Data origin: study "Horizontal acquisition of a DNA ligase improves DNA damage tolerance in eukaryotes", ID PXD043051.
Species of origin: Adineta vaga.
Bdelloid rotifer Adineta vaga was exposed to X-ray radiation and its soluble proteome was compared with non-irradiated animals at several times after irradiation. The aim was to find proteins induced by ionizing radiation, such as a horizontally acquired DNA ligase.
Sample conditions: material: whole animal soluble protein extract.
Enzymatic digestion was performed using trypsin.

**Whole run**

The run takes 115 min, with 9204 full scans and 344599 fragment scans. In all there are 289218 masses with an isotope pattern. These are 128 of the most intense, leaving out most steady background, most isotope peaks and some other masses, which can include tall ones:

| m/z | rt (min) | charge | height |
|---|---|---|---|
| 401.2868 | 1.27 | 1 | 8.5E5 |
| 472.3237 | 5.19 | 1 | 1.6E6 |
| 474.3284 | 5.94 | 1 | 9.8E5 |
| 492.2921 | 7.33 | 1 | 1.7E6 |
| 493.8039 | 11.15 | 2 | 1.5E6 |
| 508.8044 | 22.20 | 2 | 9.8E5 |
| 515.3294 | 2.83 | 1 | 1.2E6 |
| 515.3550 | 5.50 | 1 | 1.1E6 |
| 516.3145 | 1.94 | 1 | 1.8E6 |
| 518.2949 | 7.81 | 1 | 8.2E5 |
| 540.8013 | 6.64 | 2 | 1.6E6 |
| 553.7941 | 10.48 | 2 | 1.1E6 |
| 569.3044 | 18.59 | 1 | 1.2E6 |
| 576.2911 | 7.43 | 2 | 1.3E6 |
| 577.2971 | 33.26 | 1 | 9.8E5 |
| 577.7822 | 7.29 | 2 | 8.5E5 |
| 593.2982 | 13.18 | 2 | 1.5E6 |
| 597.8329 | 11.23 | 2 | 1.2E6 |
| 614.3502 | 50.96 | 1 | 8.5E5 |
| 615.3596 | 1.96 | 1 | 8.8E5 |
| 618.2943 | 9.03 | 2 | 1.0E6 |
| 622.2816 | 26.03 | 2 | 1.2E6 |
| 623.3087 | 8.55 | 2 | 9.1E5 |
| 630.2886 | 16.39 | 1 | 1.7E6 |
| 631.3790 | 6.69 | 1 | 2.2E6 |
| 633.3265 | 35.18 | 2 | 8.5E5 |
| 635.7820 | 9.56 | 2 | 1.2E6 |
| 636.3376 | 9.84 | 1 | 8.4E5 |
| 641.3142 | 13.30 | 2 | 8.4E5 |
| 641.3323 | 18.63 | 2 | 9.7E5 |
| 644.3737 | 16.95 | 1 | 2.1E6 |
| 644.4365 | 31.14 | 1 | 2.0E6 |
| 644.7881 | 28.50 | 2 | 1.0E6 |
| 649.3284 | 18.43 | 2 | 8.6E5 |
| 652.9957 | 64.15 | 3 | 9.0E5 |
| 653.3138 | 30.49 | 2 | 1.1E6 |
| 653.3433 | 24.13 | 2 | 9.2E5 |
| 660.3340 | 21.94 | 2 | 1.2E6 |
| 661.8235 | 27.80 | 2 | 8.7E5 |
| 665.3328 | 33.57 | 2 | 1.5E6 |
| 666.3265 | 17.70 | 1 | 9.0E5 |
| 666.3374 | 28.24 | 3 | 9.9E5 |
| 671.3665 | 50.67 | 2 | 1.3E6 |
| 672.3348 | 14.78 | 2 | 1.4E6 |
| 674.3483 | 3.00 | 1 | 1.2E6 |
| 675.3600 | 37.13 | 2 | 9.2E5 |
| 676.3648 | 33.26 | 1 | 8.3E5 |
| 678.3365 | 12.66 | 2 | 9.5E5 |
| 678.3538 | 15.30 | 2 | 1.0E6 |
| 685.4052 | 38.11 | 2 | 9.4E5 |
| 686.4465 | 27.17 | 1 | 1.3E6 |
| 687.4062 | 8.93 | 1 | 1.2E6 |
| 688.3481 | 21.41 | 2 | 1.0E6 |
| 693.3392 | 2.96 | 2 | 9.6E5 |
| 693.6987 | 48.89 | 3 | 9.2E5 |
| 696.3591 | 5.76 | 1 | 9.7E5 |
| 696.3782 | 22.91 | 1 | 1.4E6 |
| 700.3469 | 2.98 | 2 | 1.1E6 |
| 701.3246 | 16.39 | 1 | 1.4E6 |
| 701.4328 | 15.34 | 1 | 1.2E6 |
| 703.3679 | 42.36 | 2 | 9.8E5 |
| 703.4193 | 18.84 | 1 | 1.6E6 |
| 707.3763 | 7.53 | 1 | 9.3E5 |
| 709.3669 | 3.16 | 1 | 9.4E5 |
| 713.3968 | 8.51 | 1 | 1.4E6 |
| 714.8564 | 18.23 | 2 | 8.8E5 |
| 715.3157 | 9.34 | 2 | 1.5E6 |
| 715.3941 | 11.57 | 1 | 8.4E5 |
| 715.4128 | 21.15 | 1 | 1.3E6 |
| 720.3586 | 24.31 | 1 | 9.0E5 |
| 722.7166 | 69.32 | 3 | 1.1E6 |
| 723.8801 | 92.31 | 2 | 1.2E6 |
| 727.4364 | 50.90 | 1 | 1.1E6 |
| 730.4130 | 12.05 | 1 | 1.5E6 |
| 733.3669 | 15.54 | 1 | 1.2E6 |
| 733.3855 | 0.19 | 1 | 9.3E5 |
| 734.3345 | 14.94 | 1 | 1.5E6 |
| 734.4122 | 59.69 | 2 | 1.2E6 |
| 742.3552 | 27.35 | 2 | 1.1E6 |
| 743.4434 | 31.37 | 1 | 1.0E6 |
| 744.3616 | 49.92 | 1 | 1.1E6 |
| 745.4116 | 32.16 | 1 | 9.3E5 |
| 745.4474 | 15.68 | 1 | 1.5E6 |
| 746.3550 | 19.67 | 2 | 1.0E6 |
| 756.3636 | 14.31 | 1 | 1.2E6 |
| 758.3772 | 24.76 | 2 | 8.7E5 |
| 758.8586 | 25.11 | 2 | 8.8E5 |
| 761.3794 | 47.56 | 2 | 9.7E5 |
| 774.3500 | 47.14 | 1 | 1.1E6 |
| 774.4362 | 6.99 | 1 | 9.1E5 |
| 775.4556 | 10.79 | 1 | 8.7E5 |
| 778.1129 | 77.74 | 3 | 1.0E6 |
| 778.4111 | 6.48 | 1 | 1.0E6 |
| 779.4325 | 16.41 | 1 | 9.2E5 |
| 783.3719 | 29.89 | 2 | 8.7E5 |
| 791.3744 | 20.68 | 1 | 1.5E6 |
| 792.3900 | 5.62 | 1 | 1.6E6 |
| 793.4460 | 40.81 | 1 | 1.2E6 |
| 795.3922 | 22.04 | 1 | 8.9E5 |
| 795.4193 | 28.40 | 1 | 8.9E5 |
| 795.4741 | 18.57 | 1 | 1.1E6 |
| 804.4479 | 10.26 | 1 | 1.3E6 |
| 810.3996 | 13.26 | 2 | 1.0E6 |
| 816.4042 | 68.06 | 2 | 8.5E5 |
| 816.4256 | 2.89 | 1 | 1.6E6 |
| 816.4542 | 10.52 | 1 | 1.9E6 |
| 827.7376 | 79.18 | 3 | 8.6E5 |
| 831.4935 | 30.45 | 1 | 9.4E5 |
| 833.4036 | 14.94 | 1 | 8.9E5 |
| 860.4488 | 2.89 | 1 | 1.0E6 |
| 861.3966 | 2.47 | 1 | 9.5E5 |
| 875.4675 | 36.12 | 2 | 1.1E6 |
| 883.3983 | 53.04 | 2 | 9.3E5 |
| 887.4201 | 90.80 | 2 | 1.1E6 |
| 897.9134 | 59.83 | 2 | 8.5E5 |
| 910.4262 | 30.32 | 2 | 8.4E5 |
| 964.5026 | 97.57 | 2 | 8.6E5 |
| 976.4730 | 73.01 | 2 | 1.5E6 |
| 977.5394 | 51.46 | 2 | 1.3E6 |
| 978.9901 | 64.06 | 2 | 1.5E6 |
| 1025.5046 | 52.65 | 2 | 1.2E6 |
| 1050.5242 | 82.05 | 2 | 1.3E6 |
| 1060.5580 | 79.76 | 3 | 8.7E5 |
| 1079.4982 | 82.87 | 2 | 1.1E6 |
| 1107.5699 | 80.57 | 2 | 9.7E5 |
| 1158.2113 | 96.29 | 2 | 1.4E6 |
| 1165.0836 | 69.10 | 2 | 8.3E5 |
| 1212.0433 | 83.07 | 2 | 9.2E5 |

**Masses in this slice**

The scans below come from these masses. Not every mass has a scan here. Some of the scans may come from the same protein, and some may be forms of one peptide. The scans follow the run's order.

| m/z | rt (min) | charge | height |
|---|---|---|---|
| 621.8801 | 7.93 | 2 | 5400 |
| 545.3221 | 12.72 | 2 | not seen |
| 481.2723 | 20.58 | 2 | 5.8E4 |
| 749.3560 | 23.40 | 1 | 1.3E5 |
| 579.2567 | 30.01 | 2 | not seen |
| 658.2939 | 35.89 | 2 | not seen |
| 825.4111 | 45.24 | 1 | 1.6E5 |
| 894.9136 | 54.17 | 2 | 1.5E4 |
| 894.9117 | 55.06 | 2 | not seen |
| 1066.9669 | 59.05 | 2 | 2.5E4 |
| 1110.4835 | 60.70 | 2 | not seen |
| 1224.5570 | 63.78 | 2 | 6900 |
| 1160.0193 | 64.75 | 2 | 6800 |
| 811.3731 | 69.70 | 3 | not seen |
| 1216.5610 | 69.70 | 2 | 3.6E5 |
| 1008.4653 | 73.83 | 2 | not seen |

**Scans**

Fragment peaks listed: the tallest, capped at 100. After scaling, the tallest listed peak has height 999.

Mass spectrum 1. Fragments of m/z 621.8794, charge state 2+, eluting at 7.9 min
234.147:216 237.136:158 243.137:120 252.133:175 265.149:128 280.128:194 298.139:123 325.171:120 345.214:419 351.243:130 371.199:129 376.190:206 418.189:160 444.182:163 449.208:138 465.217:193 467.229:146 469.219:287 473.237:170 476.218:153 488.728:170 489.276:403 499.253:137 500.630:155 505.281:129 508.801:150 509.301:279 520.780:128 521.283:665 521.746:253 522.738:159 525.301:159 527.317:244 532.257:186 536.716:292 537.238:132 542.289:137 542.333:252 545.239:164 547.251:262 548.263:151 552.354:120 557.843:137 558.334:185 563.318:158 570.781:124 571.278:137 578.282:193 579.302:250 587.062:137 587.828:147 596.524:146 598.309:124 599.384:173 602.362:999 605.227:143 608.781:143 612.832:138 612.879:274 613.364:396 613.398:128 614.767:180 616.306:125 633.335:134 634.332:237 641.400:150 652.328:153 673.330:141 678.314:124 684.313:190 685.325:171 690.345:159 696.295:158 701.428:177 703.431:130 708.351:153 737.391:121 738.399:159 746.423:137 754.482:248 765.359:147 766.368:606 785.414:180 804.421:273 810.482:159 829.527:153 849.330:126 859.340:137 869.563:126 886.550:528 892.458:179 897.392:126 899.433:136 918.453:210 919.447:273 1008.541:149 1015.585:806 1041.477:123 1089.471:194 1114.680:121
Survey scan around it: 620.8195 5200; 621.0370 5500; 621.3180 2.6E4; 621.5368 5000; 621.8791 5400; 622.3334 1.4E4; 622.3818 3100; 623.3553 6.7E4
Proposed sequence: KVEK(+57.02)VLISNR
Estimated probability: 70%
Source protein: Hsp82 (B3G3X7, Adineta vaga), if the peptide is right
Fragment matches: 376.190 -> y(3), 489.276 -> y(4), 525.301 -> b(4)-NH3, 527.317 -> internal-EK(+57.02)VL, 542.333 -> b(4), 557.843 -> y(9)^2, 602.362 -> y(5), 612.879 -> precursor-H2O^2, 613.364 -> precursor-NH3^2, 641.400 -> b(5), 701.428 -> y(6), 754.482 -> b(6), 886.550 -> y(7), 1015.585 -> y(8), 1114.680 -> y(9)

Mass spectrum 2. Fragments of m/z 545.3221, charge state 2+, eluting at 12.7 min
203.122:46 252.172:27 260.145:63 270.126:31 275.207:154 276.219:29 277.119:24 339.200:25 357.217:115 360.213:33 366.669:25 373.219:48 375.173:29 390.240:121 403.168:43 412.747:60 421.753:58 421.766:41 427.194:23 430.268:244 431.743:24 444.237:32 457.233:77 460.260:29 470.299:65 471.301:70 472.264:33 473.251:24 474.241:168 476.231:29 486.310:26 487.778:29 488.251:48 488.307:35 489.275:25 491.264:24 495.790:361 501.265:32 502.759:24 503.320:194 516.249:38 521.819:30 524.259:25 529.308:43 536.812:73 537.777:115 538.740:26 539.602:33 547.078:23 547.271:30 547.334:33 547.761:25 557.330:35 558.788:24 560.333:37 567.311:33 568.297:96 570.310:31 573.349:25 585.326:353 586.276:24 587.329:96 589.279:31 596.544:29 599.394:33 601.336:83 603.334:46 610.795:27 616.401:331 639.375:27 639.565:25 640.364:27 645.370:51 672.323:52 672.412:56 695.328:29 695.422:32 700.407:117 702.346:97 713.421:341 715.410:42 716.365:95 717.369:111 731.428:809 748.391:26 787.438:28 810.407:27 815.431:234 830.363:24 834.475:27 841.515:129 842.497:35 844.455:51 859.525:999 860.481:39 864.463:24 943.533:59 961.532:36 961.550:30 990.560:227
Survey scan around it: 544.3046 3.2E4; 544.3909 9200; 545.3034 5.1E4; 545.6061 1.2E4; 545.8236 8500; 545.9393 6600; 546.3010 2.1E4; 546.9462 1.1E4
Proposed sequence: VMKDILDKK
Estimated probability: 99%
Source protein: Hsp82 (B3G3X7, Adineta vaga)
Fragment matches: 203.122 -> a(2), 260.145 -> internal-MK, 275.207 -> y(2), 357.217 -> y(6)-H2O^2, 375.173 -> internal-MKD, 390.240 -> y(3), 421.753 -> y(7)-NH3^2, 430.268 -> y(7)^2, 457.233 -> internal-DILD, 470.299 -> internal-KDIL, 472.264 -> b(8)^2, 474.241 -> b(4), 488.251 -> internal-MKDI, 495.790 -> y(8)^2, 503.320 -> y(4), 536.812 -> precursor-NH3^2, 587.329 -> b(5), 616.401 -> y(5), 672.412 -> a(6), 700.407 -> b(6), 713.421 -> y(6)-H2O, 731.428 -> y(6), 787.438 -> a(7), 815.431 -> b(7), 841.515 -> y(7)-H2O, 842.497 -> y(7)-NH3, 859.525 -> y(7), 943.533 -> b(8), 990.560 -> y(8)

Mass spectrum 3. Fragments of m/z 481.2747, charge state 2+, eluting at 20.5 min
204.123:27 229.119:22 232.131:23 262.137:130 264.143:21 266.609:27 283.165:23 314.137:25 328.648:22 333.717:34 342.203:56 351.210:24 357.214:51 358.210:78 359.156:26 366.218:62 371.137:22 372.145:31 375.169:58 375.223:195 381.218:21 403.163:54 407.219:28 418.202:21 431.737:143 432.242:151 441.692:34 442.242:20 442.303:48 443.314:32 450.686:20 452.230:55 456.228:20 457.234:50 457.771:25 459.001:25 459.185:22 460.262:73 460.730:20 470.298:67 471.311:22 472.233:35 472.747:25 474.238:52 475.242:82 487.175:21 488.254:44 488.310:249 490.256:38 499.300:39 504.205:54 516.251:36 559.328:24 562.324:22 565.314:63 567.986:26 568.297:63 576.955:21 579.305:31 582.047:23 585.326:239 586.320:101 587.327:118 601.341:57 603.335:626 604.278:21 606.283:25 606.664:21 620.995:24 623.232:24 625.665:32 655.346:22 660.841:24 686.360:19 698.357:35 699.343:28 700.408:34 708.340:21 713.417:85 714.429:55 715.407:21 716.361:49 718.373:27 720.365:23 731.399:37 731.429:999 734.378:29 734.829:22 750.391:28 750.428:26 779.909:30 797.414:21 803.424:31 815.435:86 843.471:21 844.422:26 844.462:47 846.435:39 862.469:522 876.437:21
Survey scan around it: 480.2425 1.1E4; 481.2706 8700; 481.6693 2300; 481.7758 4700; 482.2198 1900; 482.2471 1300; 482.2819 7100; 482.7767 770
Against scan 2, the neutral mass is about 128.09 Da lighter. Shared peaks include scan 2's b(4), b(5), b(6) and b(7). Shifted by that mass: that scan's y(3) to 262.137 (y(2) here), y(4) to 375.223 (y(3) here), y(5) to 488.310 (y(4) here), y(6) to 603.335 (y(5) here), y(7) to 731.429 (y(6) here).
Proposed sequence: VMKDILDK
Estimated probability: 99%
Source protein: Hsp82 (B3G3X7, Adineta vaga)
Fragment matches: 229.119 -> internal-DI, 262.137 -> y(2), 342.203 -> internal-DIL, 357.214 -> y(3)-H2O, 366.218 -> y(6)^2, 375.169 -> internal-MKD, 375.223 -> y(3), 431.737 -> y(7)^2, 432.242 -> y(7)^2 13C, 456.228 -> b(4)-H2O, 470.298 -> y(4)-H2O, 474.238 -> b(4), 488.254 -> internal-MKDI, 488.310 -> y(4), 559.328 -> a(5), 585.326 -> y(5)-H2O, 587.327 -> b(5), 603.335 -> y(5), 700.408 -> b(6), 713.417 -> y(6)-H2O, 731.429 -> y(6), 797.414 -> b(7)-H2O, 815.435 -> b(7), 844.462 -> y(7)-H2O, 862.469 -> y(7)

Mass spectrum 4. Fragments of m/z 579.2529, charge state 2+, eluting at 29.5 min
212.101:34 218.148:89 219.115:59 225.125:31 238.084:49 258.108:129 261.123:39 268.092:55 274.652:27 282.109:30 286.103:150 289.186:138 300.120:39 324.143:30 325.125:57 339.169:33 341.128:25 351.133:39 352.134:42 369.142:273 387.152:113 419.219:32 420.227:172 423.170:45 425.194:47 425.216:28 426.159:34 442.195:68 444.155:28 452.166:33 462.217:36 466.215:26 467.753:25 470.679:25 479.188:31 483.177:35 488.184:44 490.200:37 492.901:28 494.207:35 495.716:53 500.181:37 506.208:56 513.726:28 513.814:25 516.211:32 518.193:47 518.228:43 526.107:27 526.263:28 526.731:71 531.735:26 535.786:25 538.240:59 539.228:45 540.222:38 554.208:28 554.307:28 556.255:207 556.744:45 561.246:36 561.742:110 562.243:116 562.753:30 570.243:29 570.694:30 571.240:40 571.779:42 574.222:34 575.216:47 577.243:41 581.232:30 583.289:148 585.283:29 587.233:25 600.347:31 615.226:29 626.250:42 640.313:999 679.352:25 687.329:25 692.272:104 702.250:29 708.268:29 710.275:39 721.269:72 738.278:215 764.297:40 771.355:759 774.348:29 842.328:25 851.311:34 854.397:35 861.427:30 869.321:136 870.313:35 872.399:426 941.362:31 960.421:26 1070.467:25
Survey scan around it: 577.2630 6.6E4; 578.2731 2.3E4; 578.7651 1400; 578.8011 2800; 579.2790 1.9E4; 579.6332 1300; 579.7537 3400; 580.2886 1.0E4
Proposed sequence: DT(-18.01)STMGYMAAK
Estimated probability: 40%
Lower-ranked matches: DTS(-18.01)TMGYMAAK [30%]; D(-18.01)TSTMGYMAAK [20%]
Source protein: Hsp82 (B3G3X7, Adineta vaga)
Fragment matches (top candidate): 218.148 -> y(2), 258.108 -> a(3), 268.092 -> b(3)-H2O, 286.103 -> b(3), 289.186 -> y(3), 352.134 -> internal-MGY, 369.142 -> b(4)-H2O, 387.152 -> b(4), 420.227 -> y(4), 423.170 -> internal-GYMA, 483.177 -> internal-MGYM, 490.200 -> a(5), 500.181 -> b(5)-H2O, 518.193 -> b(5), 570.243 -> precursor-H2O^2, 575.216 -> b(6), 583.289 -> y(5), 640.313 -> y(6), 738.278 -> b(7), 771.355 -> y(7), 851.311 -> b(8)-H2O, 854.397 -> y(8)-H2O, 869.321 -> b(8), 872.399 -> y(8)

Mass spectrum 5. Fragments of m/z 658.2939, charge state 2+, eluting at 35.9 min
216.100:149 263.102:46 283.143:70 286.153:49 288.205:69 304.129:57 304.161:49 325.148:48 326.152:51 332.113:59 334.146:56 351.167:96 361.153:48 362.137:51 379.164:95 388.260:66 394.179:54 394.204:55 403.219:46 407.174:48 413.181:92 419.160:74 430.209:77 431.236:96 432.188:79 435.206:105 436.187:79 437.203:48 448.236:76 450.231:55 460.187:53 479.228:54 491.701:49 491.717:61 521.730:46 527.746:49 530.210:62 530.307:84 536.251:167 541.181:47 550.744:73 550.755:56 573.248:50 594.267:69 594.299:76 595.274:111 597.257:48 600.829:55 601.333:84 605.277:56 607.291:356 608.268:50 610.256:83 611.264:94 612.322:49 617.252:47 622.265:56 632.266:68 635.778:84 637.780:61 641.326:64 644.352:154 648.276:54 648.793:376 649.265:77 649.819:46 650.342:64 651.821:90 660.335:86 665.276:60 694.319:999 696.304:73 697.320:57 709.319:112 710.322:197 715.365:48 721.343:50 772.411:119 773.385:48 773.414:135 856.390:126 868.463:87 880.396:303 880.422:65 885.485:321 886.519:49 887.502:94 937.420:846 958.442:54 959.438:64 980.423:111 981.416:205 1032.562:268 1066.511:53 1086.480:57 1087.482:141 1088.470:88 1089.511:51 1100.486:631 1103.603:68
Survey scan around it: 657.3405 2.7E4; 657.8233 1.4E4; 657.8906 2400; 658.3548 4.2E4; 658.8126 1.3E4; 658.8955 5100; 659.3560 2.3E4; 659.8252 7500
Proposed sequence: SQYGWSATMER
Estimated probability: 99%
Source protein: Hsp82 (B3G3X7, Adineta vaga)
Fragment matches: 216.100 -> b(2), 286.153 -> y(2)-H2O, 304.161 -> y(2), 351.167 -> a(3), 361.153 -> b(3)-H2O, 362.137 -> b(3)-NH3, 379.164 -> b(3), 407.174 -> internal-YGW, 419.160 -> b(4)-NH3, 432.188 -> y(7)-NH3^2, 435.206 -> y(3), 436.187 -> b(4), 536.251 -> y(4), 550.744 -> y(9)^2, 594.267 -> a(5), 607.291 -> y(5), 622.265 -> b(5), 694.319 -> y(6), 880.396 -> y(7), 937.420 -> y(8), 1100.486 -> y(9)

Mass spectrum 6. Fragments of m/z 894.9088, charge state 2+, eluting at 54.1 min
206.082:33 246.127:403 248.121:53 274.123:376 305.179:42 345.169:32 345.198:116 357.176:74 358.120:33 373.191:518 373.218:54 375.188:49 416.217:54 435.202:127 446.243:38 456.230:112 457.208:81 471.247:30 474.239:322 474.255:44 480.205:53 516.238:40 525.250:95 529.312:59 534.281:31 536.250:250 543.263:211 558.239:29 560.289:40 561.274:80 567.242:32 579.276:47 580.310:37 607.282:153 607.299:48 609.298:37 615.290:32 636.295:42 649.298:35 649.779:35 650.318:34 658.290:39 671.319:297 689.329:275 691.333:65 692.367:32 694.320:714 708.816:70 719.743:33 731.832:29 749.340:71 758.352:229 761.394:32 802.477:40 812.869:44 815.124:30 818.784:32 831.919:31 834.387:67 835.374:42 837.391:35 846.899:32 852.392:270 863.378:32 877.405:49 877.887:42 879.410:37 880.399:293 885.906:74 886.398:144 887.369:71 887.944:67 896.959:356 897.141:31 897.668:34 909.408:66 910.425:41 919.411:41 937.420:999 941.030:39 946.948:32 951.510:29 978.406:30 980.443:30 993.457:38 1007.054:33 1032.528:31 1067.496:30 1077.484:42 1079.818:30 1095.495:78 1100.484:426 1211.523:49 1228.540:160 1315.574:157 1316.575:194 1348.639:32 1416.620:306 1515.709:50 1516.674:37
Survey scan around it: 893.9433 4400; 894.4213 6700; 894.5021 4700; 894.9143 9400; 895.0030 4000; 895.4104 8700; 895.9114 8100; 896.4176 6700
Relative to scan 5, the neutral mass is about 473.23 Da heavier. Shared peaks include scan 5's y(3), y(4), y(5), y(6), y(7), y(8) and y(9). Shifted by that mass: scan 5's b(2) to 689.329 (b(6) here), b(3) to 852.392 (b(7) here), b(4) to 909.408 (b(8) here), b(5) to 1095.495 (b(9) here).
Proposed sequence: C(+57.02)IVTSQYGWSATMER
Estimated probability: 99%
Source protein: Hsp82 (B3G3X7, Adineta vaga)
Fragment matches: 246.127 -> a(2), 274.123 -> b(2), 345.198 -> a(3), 373.191 -> b(3), 416.217 -> internal-VTSQ, 435.202 -> y(3), 446.243 -> a(4), 456.230 -> b(4)-H2O, 474.239 -> b(4), 536.250 -> y(4), 543.263 -> b(5)-H2O, 561.274 -> b(5), 607.282 -> y(5), 649.779 -> y(11)-NH3^2, 658.290 -> y(11)^2, 671.319 -> b(6)-H2O, 689.329 -> b(6), 694.320 -> y(6), 708.816 -> y(12)^2, 749.340 -> y(13)-H2O^2, 758.352 -> y(13)^2, 834.387 -> b(7)-H2O, 835.374 -> b(7)-NH3, 852.392 -> b(7), 863.378 -> y(7)-NH3, 880.399 -> y(7), 885.906 -> precursor-H2O^2, 886.398 -> precursor-NH3^2, 909.408 -> b(8), 919.411 -> y(8)-H2O, 937.420 -> y(8), 1067.496 -> a(9), 1077.484 -> b(9)-H2O, 1095.495 -> b(9), 1100.484 -> y(9), 1211.523 -> y(10)-NH3, 1228.540 -> y(10), 1315.574 -> y(11), 1316.575 -> y(11) 13C, 1416.620 -> y(12)

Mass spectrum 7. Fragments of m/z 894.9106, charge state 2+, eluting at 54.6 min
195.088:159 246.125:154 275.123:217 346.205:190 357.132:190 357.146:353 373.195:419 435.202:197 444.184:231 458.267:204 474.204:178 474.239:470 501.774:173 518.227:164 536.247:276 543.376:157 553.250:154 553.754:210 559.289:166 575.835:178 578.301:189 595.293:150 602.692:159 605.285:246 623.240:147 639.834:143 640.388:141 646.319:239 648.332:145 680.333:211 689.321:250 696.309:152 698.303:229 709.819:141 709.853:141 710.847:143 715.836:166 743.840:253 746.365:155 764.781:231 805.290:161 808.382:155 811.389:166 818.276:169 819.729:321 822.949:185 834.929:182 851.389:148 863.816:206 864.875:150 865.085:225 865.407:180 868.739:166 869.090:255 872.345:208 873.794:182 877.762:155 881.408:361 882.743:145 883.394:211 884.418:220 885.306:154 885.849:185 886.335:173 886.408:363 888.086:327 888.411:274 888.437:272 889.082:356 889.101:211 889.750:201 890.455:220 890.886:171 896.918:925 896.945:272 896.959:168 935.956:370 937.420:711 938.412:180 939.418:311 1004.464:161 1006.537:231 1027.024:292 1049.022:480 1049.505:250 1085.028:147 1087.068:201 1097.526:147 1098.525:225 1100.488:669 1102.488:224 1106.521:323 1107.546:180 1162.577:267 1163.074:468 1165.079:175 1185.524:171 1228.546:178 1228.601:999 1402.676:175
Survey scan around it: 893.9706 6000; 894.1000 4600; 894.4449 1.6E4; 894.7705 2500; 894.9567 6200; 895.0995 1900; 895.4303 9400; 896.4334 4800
The same precursor as scan 6 and at about the same time. Shared peaks include that scan's b(3), b(4), b(6), y(3), y(4), y(8), y(9) and y(10).
Proposed sequence: C(+57.02)IVTSQYGWSATMER
Estimated probability: 99%
Source protein: Hsp82 (B3G3X7, Adineta vaga)
Fragment matches: 246.125 -> a(2), 373.195 -> b(3), 435.202 -> y(3), 474.239 -> b(4), 536.247 -> y(4), 689.321 -> b(6), 886.408 -> precursor-NH3^2, 937.420 -> y(8), 1100.488 -> y(9), 1228.546 -> y(10)

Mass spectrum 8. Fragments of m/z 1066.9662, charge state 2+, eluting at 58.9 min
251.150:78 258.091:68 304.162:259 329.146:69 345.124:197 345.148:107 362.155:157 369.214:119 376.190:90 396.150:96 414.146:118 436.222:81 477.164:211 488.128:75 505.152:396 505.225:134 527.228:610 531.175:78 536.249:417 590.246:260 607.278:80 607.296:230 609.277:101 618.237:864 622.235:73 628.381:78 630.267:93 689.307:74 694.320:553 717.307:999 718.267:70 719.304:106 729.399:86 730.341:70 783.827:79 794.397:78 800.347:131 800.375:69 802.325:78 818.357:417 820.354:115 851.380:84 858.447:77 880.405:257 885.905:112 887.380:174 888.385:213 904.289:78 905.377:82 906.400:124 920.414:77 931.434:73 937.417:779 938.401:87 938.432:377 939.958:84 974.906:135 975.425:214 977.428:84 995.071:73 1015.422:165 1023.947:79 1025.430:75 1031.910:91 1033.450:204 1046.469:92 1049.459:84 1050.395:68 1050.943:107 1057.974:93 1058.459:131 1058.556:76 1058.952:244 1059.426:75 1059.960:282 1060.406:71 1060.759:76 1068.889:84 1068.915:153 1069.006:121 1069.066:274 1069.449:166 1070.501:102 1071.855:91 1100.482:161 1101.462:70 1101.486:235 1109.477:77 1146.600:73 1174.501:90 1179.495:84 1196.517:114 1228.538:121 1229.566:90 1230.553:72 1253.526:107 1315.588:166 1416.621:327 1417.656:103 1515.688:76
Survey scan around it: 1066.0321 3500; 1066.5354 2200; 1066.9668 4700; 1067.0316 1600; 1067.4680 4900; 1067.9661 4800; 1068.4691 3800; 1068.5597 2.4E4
Against scan 7, this peptide measures about 344.11 Da heavier. Shared peaks include scan 7's y(4), y(8), y(9) and y(10). Shifted by that mass: scan 7's b(3) to 717.307 (b(6) here), b(4) to 818.357 (b(7) here), b(6) to 1033.450 (b(9) here).
Proposed sequence: SPC(+57.02)C(+57.02)IVTSQYGWSATMER
Estimated probability: 98%
Source protein: Hsp82 (B3G3X7, Adineta vaga)
Fragment matches: 258.091 -> internal-PC(+57.02), 304.162 -> y(2), 345.124 -> b(3), 505.152 -> b(4), 536.249 -> y(4), 590.246 -> a(5), 607.278 -> y(5), 618.237 -> b(5), 689.307 -> a(6), 694.320 -> y(6), 717.307 -> b(6), 800.347 -> b(7)-H2O, 818.357 -> b(7), 880.405 -> y(7), 885.905 -> y(15)-H2O^2, 887.380 -> b(8)-H2O, 905.377 -> b(8), 937.417 -> y(8), 974.906 -> y(16)^2, 1015.422 -> b(9)-H2O, 1033.450 -> b(9), 1057.974 -> precursor-H2O^2, 1058.459 -> precursor-NH3^2, 1058.952 -> precursor-NH3^2 13C, 1100.482 -> y(9), 1179.495 -> b(10)-NH3, 1196.517 -> b(10), 1228.538 -> y(10), 1253.526 -> b(11), 1315.588 -> y(11), 1416.621 -> y(12), 1515.688 -> y(13)

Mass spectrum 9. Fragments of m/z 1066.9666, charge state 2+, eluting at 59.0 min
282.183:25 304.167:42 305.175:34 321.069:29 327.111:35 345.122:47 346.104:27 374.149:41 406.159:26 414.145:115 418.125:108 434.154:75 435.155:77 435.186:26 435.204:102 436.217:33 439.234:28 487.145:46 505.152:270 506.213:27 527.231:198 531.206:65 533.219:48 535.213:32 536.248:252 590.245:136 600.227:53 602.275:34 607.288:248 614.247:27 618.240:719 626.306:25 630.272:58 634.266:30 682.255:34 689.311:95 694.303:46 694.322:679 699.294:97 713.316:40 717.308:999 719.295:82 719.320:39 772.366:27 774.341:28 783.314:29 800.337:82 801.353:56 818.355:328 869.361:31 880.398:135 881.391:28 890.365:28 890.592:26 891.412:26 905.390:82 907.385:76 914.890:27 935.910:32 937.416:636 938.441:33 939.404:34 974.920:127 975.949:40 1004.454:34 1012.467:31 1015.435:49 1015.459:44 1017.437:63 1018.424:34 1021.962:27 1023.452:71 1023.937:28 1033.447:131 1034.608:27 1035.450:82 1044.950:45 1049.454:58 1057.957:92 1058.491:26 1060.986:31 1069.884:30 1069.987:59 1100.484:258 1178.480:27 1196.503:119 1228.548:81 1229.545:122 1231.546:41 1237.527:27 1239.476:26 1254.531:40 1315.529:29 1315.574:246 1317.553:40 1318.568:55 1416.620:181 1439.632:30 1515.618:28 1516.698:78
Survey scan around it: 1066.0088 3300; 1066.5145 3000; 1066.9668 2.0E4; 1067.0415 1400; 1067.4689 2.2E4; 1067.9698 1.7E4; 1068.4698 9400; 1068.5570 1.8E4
Same precursor as scan 8 and at about the same time. Recurring here: that scan's y(6), y(7), y(8), y(9), y(10), y(11), y(12) and y(16)^2.
Proposed sequence: SPC(+57.02)C(+57.02)IVTSQYGWSATMER
Estimated probability: 99%
Source protein: Hsp82 (B3G3X7, Adineta vaga)
Fragment matches: 304.167 -> y(2), 321.069 -> internal-C(+57.02)C(+57.02), 327.111 -> b(3)-H2O, 345.122 -> b(3), 418.125 -> internal-PC(+57.02)C(+57.02), 434.154 -> internal-C(+57.02)C(+57.02)I, 435.204 -> y(3), 487.145 -> b(4)-H2O, 505.152 -> b(4), 531.206 -> internal-PC(+57.02)C(+57.02)I, 533.219 -> internal-C(+57.02)C(+57.02)IV, 536.248 -> y(4), 590.245 -> a(5), 600.227 -> b(5)-H2O, 607.288 -> y(5), 618.240 -> b(5), 630.272 -> internal-PC(+57.02)C(+57.02)IV, 689.311 -> a(6), 694.322 -> y(6), 699.294 -> b(6)-H2O, 717.308 -> b(6), 800.337 -> b(7)-H2O, 818.355 -> b(7), 880.398 -> y(7), 905.390 -> b(8), 937.416 -> y(8), 974.920 -> y(16)^2, 1015.435 -> b(9)-H2O, 1023.452 -> y(17)^2, 1033.447 -> b(9), 1057.957 -> precursor-H2O^2, 1100.484 -> y(9), 1178.480 -> b(10)-H2O, 1196.503 -> b(10), 1228.548 -> y(10), 1229.545 -> y(10) 13C, 1315.574 -> y(11), 1416.620 -> y(12), 1439.632 -> b(12)

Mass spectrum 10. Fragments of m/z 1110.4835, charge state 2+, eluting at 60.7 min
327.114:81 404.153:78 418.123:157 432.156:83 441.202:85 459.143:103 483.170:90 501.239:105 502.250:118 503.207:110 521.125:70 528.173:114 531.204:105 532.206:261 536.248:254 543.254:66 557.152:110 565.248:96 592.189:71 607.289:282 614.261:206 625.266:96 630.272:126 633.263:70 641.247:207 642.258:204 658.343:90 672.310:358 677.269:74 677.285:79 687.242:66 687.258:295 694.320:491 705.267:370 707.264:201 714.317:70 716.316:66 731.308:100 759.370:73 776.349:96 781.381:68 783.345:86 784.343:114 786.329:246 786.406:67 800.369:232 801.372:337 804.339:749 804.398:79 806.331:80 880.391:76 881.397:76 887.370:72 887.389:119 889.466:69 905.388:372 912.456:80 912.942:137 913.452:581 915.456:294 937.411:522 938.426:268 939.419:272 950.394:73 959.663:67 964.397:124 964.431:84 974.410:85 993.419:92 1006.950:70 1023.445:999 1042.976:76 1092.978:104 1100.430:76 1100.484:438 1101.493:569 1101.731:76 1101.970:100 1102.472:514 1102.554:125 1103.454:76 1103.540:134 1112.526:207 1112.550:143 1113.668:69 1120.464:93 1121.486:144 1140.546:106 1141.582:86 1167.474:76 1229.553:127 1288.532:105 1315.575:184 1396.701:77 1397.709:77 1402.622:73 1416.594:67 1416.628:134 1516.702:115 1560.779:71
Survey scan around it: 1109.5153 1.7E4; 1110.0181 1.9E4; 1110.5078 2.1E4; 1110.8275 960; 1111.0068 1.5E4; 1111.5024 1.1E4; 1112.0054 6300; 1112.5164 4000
Relative to scan 9, this peptide measures about 87.03 Da heavier. Shared peaks include scan 9's y(5), y(6), y(7), y(8), y(9), y(11), y(12) and y(17)^2. Moved by the same mass: that scan's b(3) to 432.156 (b(4) here), b(4) to 592.189 (b(5) here), b(5) to 705.267 (b(6) here), b(6) to 804.339 (b(7) here), b(7) to 905.388 (b(8) here).
Proposed sequence: SSPC(+57.02)C(+57.02)IVTSQYGWSATMER
Estimated probability: 99%
Source protein: Hsp82 (B3G3X7, Adineta vaga)
Fragment matches: 418.123 -> internal-PC(+57.02)C(+57.02), 432.156 -> b(4), 531.204 -> internal-PC(+57.02)C(+57.02)I, 536.248 -> y(4), 592.189 -> b(5), 607.289 -> y(5), 630.272 -> internal-PC(+57.02)C(+57.02)IV, 677.285 -> y(6)-NH3, 687.258 -> b(6)-H2O, 694.320 -> y(6), 705.267 -> b(6), 776.349 -> a(7), 786.329 -> b(7)-H2O, 804.339 -> b(7), 880.391 -> y(7), 881.397 -> y(7) 13C, 887.370 -> b(8)-H2O, 905.388 -> b(8), 937.411 -> y(8), 974.410 -> b(9)-H2O, 1023.445 -> y(17)^2, 1100.484 -> y(9), 1101.493 -> precursor-H2O^2, 1101.970 -> precursor-NH3^2, 1102.472 -> b(10)-H2O, 1103.454 -> b(10)-NH3, 1120.464 -> b(10), 1315.575 -> y(11), 1416.628 -> y(12)

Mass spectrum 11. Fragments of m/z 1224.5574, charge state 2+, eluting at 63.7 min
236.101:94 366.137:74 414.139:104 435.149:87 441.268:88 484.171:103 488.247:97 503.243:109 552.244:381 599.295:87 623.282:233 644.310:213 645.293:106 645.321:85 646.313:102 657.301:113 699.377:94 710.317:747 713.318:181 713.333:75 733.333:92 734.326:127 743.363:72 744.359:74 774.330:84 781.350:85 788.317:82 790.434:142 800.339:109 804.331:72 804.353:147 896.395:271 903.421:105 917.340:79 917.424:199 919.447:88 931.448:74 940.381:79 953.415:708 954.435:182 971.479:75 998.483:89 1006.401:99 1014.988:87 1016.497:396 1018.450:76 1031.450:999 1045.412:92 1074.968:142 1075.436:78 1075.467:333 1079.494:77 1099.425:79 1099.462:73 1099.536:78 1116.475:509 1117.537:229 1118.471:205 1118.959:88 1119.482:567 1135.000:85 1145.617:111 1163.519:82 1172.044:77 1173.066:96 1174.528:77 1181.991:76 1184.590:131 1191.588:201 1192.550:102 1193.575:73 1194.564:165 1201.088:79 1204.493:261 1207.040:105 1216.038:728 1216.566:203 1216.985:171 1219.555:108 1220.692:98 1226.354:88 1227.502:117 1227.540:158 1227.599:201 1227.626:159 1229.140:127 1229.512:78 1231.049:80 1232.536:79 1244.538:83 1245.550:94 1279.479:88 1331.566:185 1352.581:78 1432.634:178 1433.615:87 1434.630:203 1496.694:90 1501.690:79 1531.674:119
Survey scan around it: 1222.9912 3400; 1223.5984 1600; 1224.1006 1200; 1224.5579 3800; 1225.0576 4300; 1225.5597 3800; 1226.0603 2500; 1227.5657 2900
Proposed sequence: LVSSPC(+57.02)C(+57.02)IVTSQYGWSATM(+15.99)ER
Estimated probability: 99%
Source protein: Hsp82 (B3G3X7, Adineta vaga)
Fragment matches: 488.247 -> y(4)-CH4SO, 552.244 -> y(4), 623.282 -> y(5), 644.310 -> b(6), 646.313 -> y(6)-CH4SO, 710.317 -> y(6), 804.331 -> b(7), 896.395 -> y(7), 917.424 -> b(8), 953.415 -> y(8), 998.483 -> b(9)-H2O, 1016.497 -> b(9), 1031.450 -> y(17)^2, 1074.968 -> y(18)^2, 1075.467 -> y(18)^2 13C, 1099.462 -> y(9)-NH3, 1099.536 -> b(10)-H2O, 1116.475 -> y(9), 1117.537 -> b(10), 1118.471 -> y(19)^2, 1192.550 -> precursor-CH4SO^2, 1216.038 -> precursor-NH3^2, 1227.502 -> y(10)-NH3, 1244.538 -> y(10), 1245.550 -> y(10) 13C, 1331.566 -> y(11), 1432.634 -> y(12), 1531.674 -> y(13)

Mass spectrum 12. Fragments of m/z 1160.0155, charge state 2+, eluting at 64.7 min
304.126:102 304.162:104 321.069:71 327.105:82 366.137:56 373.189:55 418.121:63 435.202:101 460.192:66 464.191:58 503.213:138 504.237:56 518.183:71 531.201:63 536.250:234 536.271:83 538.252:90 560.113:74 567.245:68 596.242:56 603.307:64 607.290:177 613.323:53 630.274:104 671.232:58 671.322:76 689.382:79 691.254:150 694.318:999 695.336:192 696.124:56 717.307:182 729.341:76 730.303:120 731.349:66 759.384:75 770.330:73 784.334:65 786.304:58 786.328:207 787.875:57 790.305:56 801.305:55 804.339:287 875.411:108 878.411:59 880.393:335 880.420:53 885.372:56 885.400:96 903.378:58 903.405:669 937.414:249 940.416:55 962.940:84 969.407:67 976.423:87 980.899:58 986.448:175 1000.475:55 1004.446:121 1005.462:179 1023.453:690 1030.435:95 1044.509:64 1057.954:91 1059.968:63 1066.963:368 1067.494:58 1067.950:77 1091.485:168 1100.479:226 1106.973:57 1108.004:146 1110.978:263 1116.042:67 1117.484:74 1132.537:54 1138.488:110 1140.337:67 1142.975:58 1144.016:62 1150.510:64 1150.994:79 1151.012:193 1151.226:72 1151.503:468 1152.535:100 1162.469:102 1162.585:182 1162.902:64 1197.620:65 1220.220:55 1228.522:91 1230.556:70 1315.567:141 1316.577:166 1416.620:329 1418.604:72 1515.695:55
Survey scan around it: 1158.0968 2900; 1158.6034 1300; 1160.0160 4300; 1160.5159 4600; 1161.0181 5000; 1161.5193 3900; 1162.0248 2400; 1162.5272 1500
Compared with scan 10, the neutral mass is about 99.06 Da heavier. Recurring here: that scan's y(5), y(6), y(7), y(8), y(9), y(11), y(12) and y(17)^2. Shifted by that mass: that scan's b(5) to 691.254 (b(6) here), b(6) to 804.339 (b(7) here), b(7) to 903.405 (b(8) here), b(8) to 1004.446 (b(9) here).
Proposed sequence: VSSPC(+57.02)C(+57.02)IVTSQYGWSATMER
Estimated probability: 99%
Source protein: Hsp82 (B3G3X7, Adineta vaga)
Fragment matches: 304.162 -> y(2), 321.069 -> internal-C(+57.02)C(+57.02), 373.189 -> internal-C(+57.02)IV, 418.121 -> internal-PC(+57.02)C(+57.02), 435.202 -> y(3), 536.250 -> y(4), 607.290 -> y(5), 630.274 -> internal-PC(+57.02)C(+57.02)IV, 691.254 -> b(6), 694.318 -> y(6), 786.328 -> b(7)-H2O, 804.339 -> b(7), 875.411 -> a(8), 880.393 -> y(7), 885.400 -> b(8)-H2O, 903.405 -> b(8), 937.414 -> y(8), 986.448 -> b(9)-H2O, 1004.446 -> b(9), 1023.453 -> y(17)^2, 1057.954 -> y(18)-H2O^2, 1066.963 -> y(18)^2, 1091.485 -> b(10), 1100.479 -> y(9), 1151.012 -> precursor-H2O^2, 1151.503 -> precursor-NH3^2, 1228.522 -> y(10), 1315.567 -> y(11), 1316.577 -> y(11) 13C, 1416.620 -> y(12), 1515.695 -> y(13)

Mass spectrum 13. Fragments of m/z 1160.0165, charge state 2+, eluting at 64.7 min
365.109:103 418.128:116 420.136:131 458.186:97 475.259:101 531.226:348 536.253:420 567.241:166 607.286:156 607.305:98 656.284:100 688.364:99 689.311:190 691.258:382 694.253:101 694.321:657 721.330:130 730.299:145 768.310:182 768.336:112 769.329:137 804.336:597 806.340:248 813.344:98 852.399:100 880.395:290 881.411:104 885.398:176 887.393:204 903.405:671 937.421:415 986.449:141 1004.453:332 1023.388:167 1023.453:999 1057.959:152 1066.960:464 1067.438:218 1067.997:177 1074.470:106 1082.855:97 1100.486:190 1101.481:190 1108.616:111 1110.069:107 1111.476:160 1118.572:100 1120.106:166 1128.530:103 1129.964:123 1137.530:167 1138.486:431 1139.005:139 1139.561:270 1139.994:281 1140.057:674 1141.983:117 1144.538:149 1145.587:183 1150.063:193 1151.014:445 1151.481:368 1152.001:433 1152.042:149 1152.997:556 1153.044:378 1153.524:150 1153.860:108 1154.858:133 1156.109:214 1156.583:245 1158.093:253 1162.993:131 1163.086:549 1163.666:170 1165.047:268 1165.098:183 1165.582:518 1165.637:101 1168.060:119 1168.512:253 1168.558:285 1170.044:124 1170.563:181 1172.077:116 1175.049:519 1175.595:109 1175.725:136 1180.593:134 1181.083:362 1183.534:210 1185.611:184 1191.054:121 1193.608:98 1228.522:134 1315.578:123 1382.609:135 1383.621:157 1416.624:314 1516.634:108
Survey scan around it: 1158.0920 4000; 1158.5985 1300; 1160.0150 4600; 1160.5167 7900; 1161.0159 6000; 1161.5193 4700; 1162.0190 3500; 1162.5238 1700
Same precursor as scan 12 and at about the same time. Shared peaks include that scan's y(7), y(8), y(9), y(10), y(11), y(12), y(17)^2 and y(18)^2.
Proposed sequence: VSSPC(+57.02)C(+57.02)IVTSQYGWSATMER
Estimated probability: 99%
Source protein: Hsp82 (B3G3X7, Adineta vaga)
Fragment matches: 531.226 -> b(5), 536.253 -> y(4), 607.286 -> y(5), 691.258 -> b(6), 694.321 -> y(6), 804.336 -> b(7), 880.395 -> y(7), 885.398 -> b(8)-H2O, 903.405 -> b(8), 937.421 -> y(8), 986.449 -> b(9)-H2O, 1004.453 -> b(9), 1023.453 -> y(17)^2, 1057.959 -> y(18)-H2O^2, 1066.960 -> y(18)^2, 1100.486 -> y(9), 1101.481 -> y(19)-H2O^2, 1151.014 -> precursor-H2O^2, 1151.481 -> precursor-NH3^2, 1228.522 -> y(10), 1315.578 -> y(11), 1382.609 -> b(12), 1383.621 -> b(12) 13C, 1416.624 -> y(12)

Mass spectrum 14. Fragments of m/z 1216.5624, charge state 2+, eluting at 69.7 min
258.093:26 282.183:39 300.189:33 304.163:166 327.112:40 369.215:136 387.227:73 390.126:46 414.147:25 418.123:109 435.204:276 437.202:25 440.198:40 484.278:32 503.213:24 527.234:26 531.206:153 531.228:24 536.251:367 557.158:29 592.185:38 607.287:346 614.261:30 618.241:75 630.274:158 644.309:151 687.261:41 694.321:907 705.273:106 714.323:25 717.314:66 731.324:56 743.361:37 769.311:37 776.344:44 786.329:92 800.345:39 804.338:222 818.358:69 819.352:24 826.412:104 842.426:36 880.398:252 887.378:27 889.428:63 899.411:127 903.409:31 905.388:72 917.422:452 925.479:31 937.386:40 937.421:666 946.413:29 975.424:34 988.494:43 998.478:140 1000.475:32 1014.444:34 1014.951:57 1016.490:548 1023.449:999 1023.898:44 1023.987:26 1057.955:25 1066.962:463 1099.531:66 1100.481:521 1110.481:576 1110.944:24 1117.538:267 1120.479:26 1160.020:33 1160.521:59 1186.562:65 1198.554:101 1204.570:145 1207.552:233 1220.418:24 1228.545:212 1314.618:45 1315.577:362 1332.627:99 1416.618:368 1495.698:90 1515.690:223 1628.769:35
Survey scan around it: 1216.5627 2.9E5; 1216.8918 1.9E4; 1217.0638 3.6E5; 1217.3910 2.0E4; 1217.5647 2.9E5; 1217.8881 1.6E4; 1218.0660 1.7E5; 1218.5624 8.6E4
Compared with scan 11, this peptide measures about 15.99 Da lighter. The peaks in common include that scan's b(6), b(7), b(8), b(9) and b(10). Shifted by that mass: scan 11's y(4) to 536.251, y(5) to 607.287, y(6) to 694.321, y(7) to 880.398, y(8) to 937.421.
Proposed sequence: LVSSPC(+57.02)C(+57.02)IVTSQYGWSATMER
Estimated probability: 99%
Source protein: Hsp82 (B3G3X7, Adineta vaga)
Fragment matches: 258.093 -> internal-PC(+57.02), 282.183 -> b(3)-H2O, 300.189 -> b(3), 304.163 -> y(2), 369.215 -> b(4)-H2O, 387.227 -> b(4), 418.123 -> internal-PC(+57.02)C(+57.02), 435.204 -> y(3), 484.278 -> b(5), 531.206 -> internal-PC(+57.02)C(+57.02)I, 536.251 -> y(4), 607.287 -> y(5), 630.274 -> internal-PC(+57.02)C(+57.02)IV, 644.309 -> b(6), 694.321 -> y(6), 731.324 -> internal-PC(+57.02)C(+57.02)IVT, 776.344 -> a(7), 786.329 -> b(7)-H2O, 804.338 -> b(7), 880.398 -> y(7), 889.428 -> a(8), 899.411 -> b(8)-H2O, 917.422 -> b(8), 937.421 -> y(8), 988.494 -> a(9), 998.478 -> b(9)-H2O, 1014.444 -> y(17)-H2O^2, 1014.951 -> y(17)-H2O^2 13C, 1016.490 -> b(9), 1023.449 -> y(17)^2, 1057.955 -> y(18)-H2O^2, 1066.962 -> y(18)^2, 1099.531 -> b(10)-H2O, 1100.481 -> y(9), 1110.481 -> y(19)^2, 1117.538 -> b(10), 1160.020 -> y(20)^2, 1160.521 -> y(20)^2 13C, 1186.562 -> b(11)-H2O, 1204.570 -> b(11), 1207.552 -> precursor-H2O^2, 1228.545 -> y(10), 1314.618 -> b(12)-H2O, 1315.577 -> y(11), 1332.627 -> b(12), 1416.618 -> y(12), 1495.698 -> b(13), 1515.690 -> y(13), 1628.769 -> y(14)

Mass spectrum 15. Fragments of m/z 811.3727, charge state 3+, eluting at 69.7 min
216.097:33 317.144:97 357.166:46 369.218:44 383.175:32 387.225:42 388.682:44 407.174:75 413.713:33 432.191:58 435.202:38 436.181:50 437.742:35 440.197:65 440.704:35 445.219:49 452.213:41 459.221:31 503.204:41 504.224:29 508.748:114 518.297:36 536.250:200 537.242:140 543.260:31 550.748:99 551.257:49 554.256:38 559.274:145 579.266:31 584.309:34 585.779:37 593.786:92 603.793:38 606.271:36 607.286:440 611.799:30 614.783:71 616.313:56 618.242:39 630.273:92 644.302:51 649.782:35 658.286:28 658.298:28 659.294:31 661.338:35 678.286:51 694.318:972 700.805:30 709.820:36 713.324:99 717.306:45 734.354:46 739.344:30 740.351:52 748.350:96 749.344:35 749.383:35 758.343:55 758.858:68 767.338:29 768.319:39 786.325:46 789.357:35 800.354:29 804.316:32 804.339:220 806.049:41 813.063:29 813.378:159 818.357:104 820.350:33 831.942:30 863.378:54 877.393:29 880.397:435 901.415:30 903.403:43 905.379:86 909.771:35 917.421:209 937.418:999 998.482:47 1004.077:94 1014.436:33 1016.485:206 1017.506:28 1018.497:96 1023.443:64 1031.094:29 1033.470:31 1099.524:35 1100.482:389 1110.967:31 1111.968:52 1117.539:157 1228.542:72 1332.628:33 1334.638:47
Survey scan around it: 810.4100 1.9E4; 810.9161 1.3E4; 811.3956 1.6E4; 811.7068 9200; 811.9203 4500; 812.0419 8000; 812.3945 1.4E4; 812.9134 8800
Same neutral mass as scan 14, in a different charge state and at about the same time. Shared peaks include scan 14's y(4), y(5), y(6), y(7), y(8), y(9), y(10) and y(17)^2.
Proposed sequence: LVSSPC(+57.02)C(+57.02)IVTSQYGWSATMER
Estimated probability: 99%
Source protein: Hsp82 (B3G3X7, Adineta vaga)
Fragment matches: 216.097 -> internal-SQ, 317.144 -> internal-TSQ, 369.218 -> b(4)-H2O, 387.225 -> b(4), 407.174 -> internal-YGW, 432.191 -> y(7)-NH3^2, 435.202 -> y(3), 436.181 -> internal-SQYG, 440.704 -> y(7)^2, 536.250 -> y(4), 550.748 -> y(9)^2, 607.286 -> y(5), 616.313 -> a(6), 630.273 -> internal-PC(+57.02)C(+57.02)IV, 644.302 -> b(6), 649.782 -> y(11)-NH3^2, 658.286 -> y(11)^2, 694.318 -> y(6), 749.344 -> y(13)-H2O^2, 758.343 -> y(13)^2, 786.325 -> b(7)-H2O, 804.339 -> b(7), 863.378 -> y(7)-NH3, 880.397 -> y(7), 917.421 -> b(8), 937.418 -> y(8), 998.482 -> b(9)-H2O, 1014.436 -> y(17)-H2O^2, 1016.485 -> b(9), 1023.443 -> y(17)^2, 1099.524 -> b(10)-H2O, 1100.482 -> y(9), 1117.539 -> b(10), 1228.542 -> y(10), 1332.628 -> b(12)

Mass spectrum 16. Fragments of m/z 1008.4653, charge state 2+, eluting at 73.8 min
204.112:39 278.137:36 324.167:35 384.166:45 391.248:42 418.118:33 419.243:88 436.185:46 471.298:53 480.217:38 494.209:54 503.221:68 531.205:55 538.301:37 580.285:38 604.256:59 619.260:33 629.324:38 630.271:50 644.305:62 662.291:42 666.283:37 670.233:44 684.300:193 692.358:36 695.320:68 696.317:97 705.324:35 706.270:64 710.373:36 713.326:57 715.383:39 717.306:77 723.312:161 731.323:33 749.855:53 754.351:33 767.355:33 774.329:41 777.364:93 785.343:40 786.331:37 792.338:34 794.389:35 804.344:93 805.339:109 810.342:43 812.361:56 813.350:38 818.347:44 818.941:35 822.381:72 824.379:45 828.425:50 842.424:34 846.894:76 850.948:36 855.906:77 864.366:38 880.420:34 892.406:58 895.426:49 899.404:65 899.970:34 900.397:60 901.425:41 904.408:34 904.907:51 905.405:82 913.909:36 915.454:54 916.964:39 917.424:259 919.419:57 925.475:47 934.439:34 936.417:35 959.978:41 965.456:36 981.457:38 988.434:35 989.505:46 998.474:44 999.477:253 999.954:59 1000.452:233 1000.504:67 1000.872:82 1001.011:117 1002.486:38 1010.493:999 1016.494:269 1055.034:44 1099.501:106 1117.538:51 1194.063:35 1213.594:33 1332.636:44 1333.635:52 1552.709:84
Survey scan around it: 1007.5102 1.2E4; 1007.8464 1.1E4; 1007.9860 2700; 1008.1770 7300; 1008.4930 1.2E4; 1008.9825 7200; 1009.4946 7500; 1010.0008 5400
Against scan 15, this peptide measures about 416.18 Da lighter. Recurring here: scan 15's b(6), b(7), b(8), b(9), b(10) and b(12). Shifted by that mass: scan 15's y(6) to 278.137 (y(3) here), y(9) to 684.300 (y(6) here), y(10) to 812.361 (y(7) here).
Proposed sequence: LVSSPC(+57.02)C(+57.02)IVTSQYGWSAT
Estimated probability: 99%
Source protein: Hsp82 (B3G3X7, Adineta vaga)
Fragment matches: 278.137 -> y(3), 436.185 -> internal-SQYG, 494.209 -> internal-YGWS, 503.221 -> y(5)-H2O, 531.205 -> internal-PC(+57.02)C(+57.02)I, 644.305 -> b(6), 666.283 -> y(6)-H2O, 684.300 -> y(6), 731.323 -> internal-PC(+57.02)C(+57.02)IVT, 786.331 -> b(7)-H2O, 804.344 -> b(7), 812.361 -> y(7), 899.404 -> y(8), 917.424 -> b(8), 998.474 -> b(9)-H2O, 999.477 -> precursor-H2O^2, 999.954 -> precursor-NH3^2, 1000.452 -> y(9), 1016.494 -> b(9), 1099.501 -> y(10), 1117.538 -> b(10), 1332.636 -> b(12), 1333.635 -> b(12) 13C, 1552.709 -> b(14)

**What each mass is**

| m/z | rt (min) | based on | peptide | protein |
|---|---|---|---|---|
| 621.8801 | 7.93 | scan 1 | KVEK(+57.02)VLISNR (uncertain) | Hsp82 (B3G3X7), if the peptide is right |
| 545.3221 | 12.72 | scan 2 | VMKDILDKK | Hsp82 (B3G3X7) |
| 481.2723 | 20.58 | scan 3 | VMKDILDK | Hsp82 (B3G3X7) |
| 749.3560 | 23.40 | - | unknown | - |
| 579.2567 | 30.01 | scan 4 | DT(-18.01)STMGYMAAK (site uncertain) | Hsp82 (B3G3X7) |
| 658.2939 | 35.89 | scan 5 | SQYGWSATMER | Hsp82 (B3G3X7) |
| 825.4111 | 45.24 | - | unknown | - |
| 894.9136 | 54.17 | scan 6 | C(+57.02)IVTSQYGWSATMER | Hsp82 (B3G3X7) |
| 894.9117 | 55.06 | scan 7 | C(+57.02)IVTSQYGWSATMER | Hsp82 (B3G3X7) |
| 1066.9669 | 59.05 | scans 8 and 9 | SPC(+57.02)C(+57.02)IVTSQYGWSATMER | Hsp82 (B3G3X7) |
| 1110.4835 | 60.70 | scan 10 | SSPC(+57.02)C(+57.02)IVTSQYGWSATMER | Hsp82 (B3G3X7) |
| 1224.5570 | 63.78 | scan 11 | LVSSPC(+57.02)C(+57.02)IVTSQYGWSATM(+15.99)ER | Hsp82 (B3G3X7) |
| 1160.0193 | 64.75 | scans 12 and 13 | VSSPC(+57.02)C(+57.02)IVTSQYGWSATMER | Hsp82 (B3G3X7) |
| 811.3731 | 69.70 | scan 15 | LVSSPC(+57.02)C(+57.02)IVTSQYGWSATMER | Hsp82 (B3G3X7) |
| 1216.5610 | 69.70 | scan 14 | LVSSPC(+57.02)C(+57.02)IVTSQYGWSATMER | Hsp82 (B3G3X7) |
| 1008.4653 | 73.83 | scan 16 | LVSSPC(+57.02)C(+57.02)IVTSQYGWSAT | Hsp82 (B3G3X7) |

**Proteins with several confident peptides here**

- Scans 2, 3, 4, 5, 6, 7, 8, 9, 10, 11, 12, 13, 14, 15 and 16: 10 peptides of Hsp82 (B3G3X7, Adineta vaga). These scans cover residues 568-576, 586-606 and 615-625 of its 734 residues. Scan 1 may belong here too.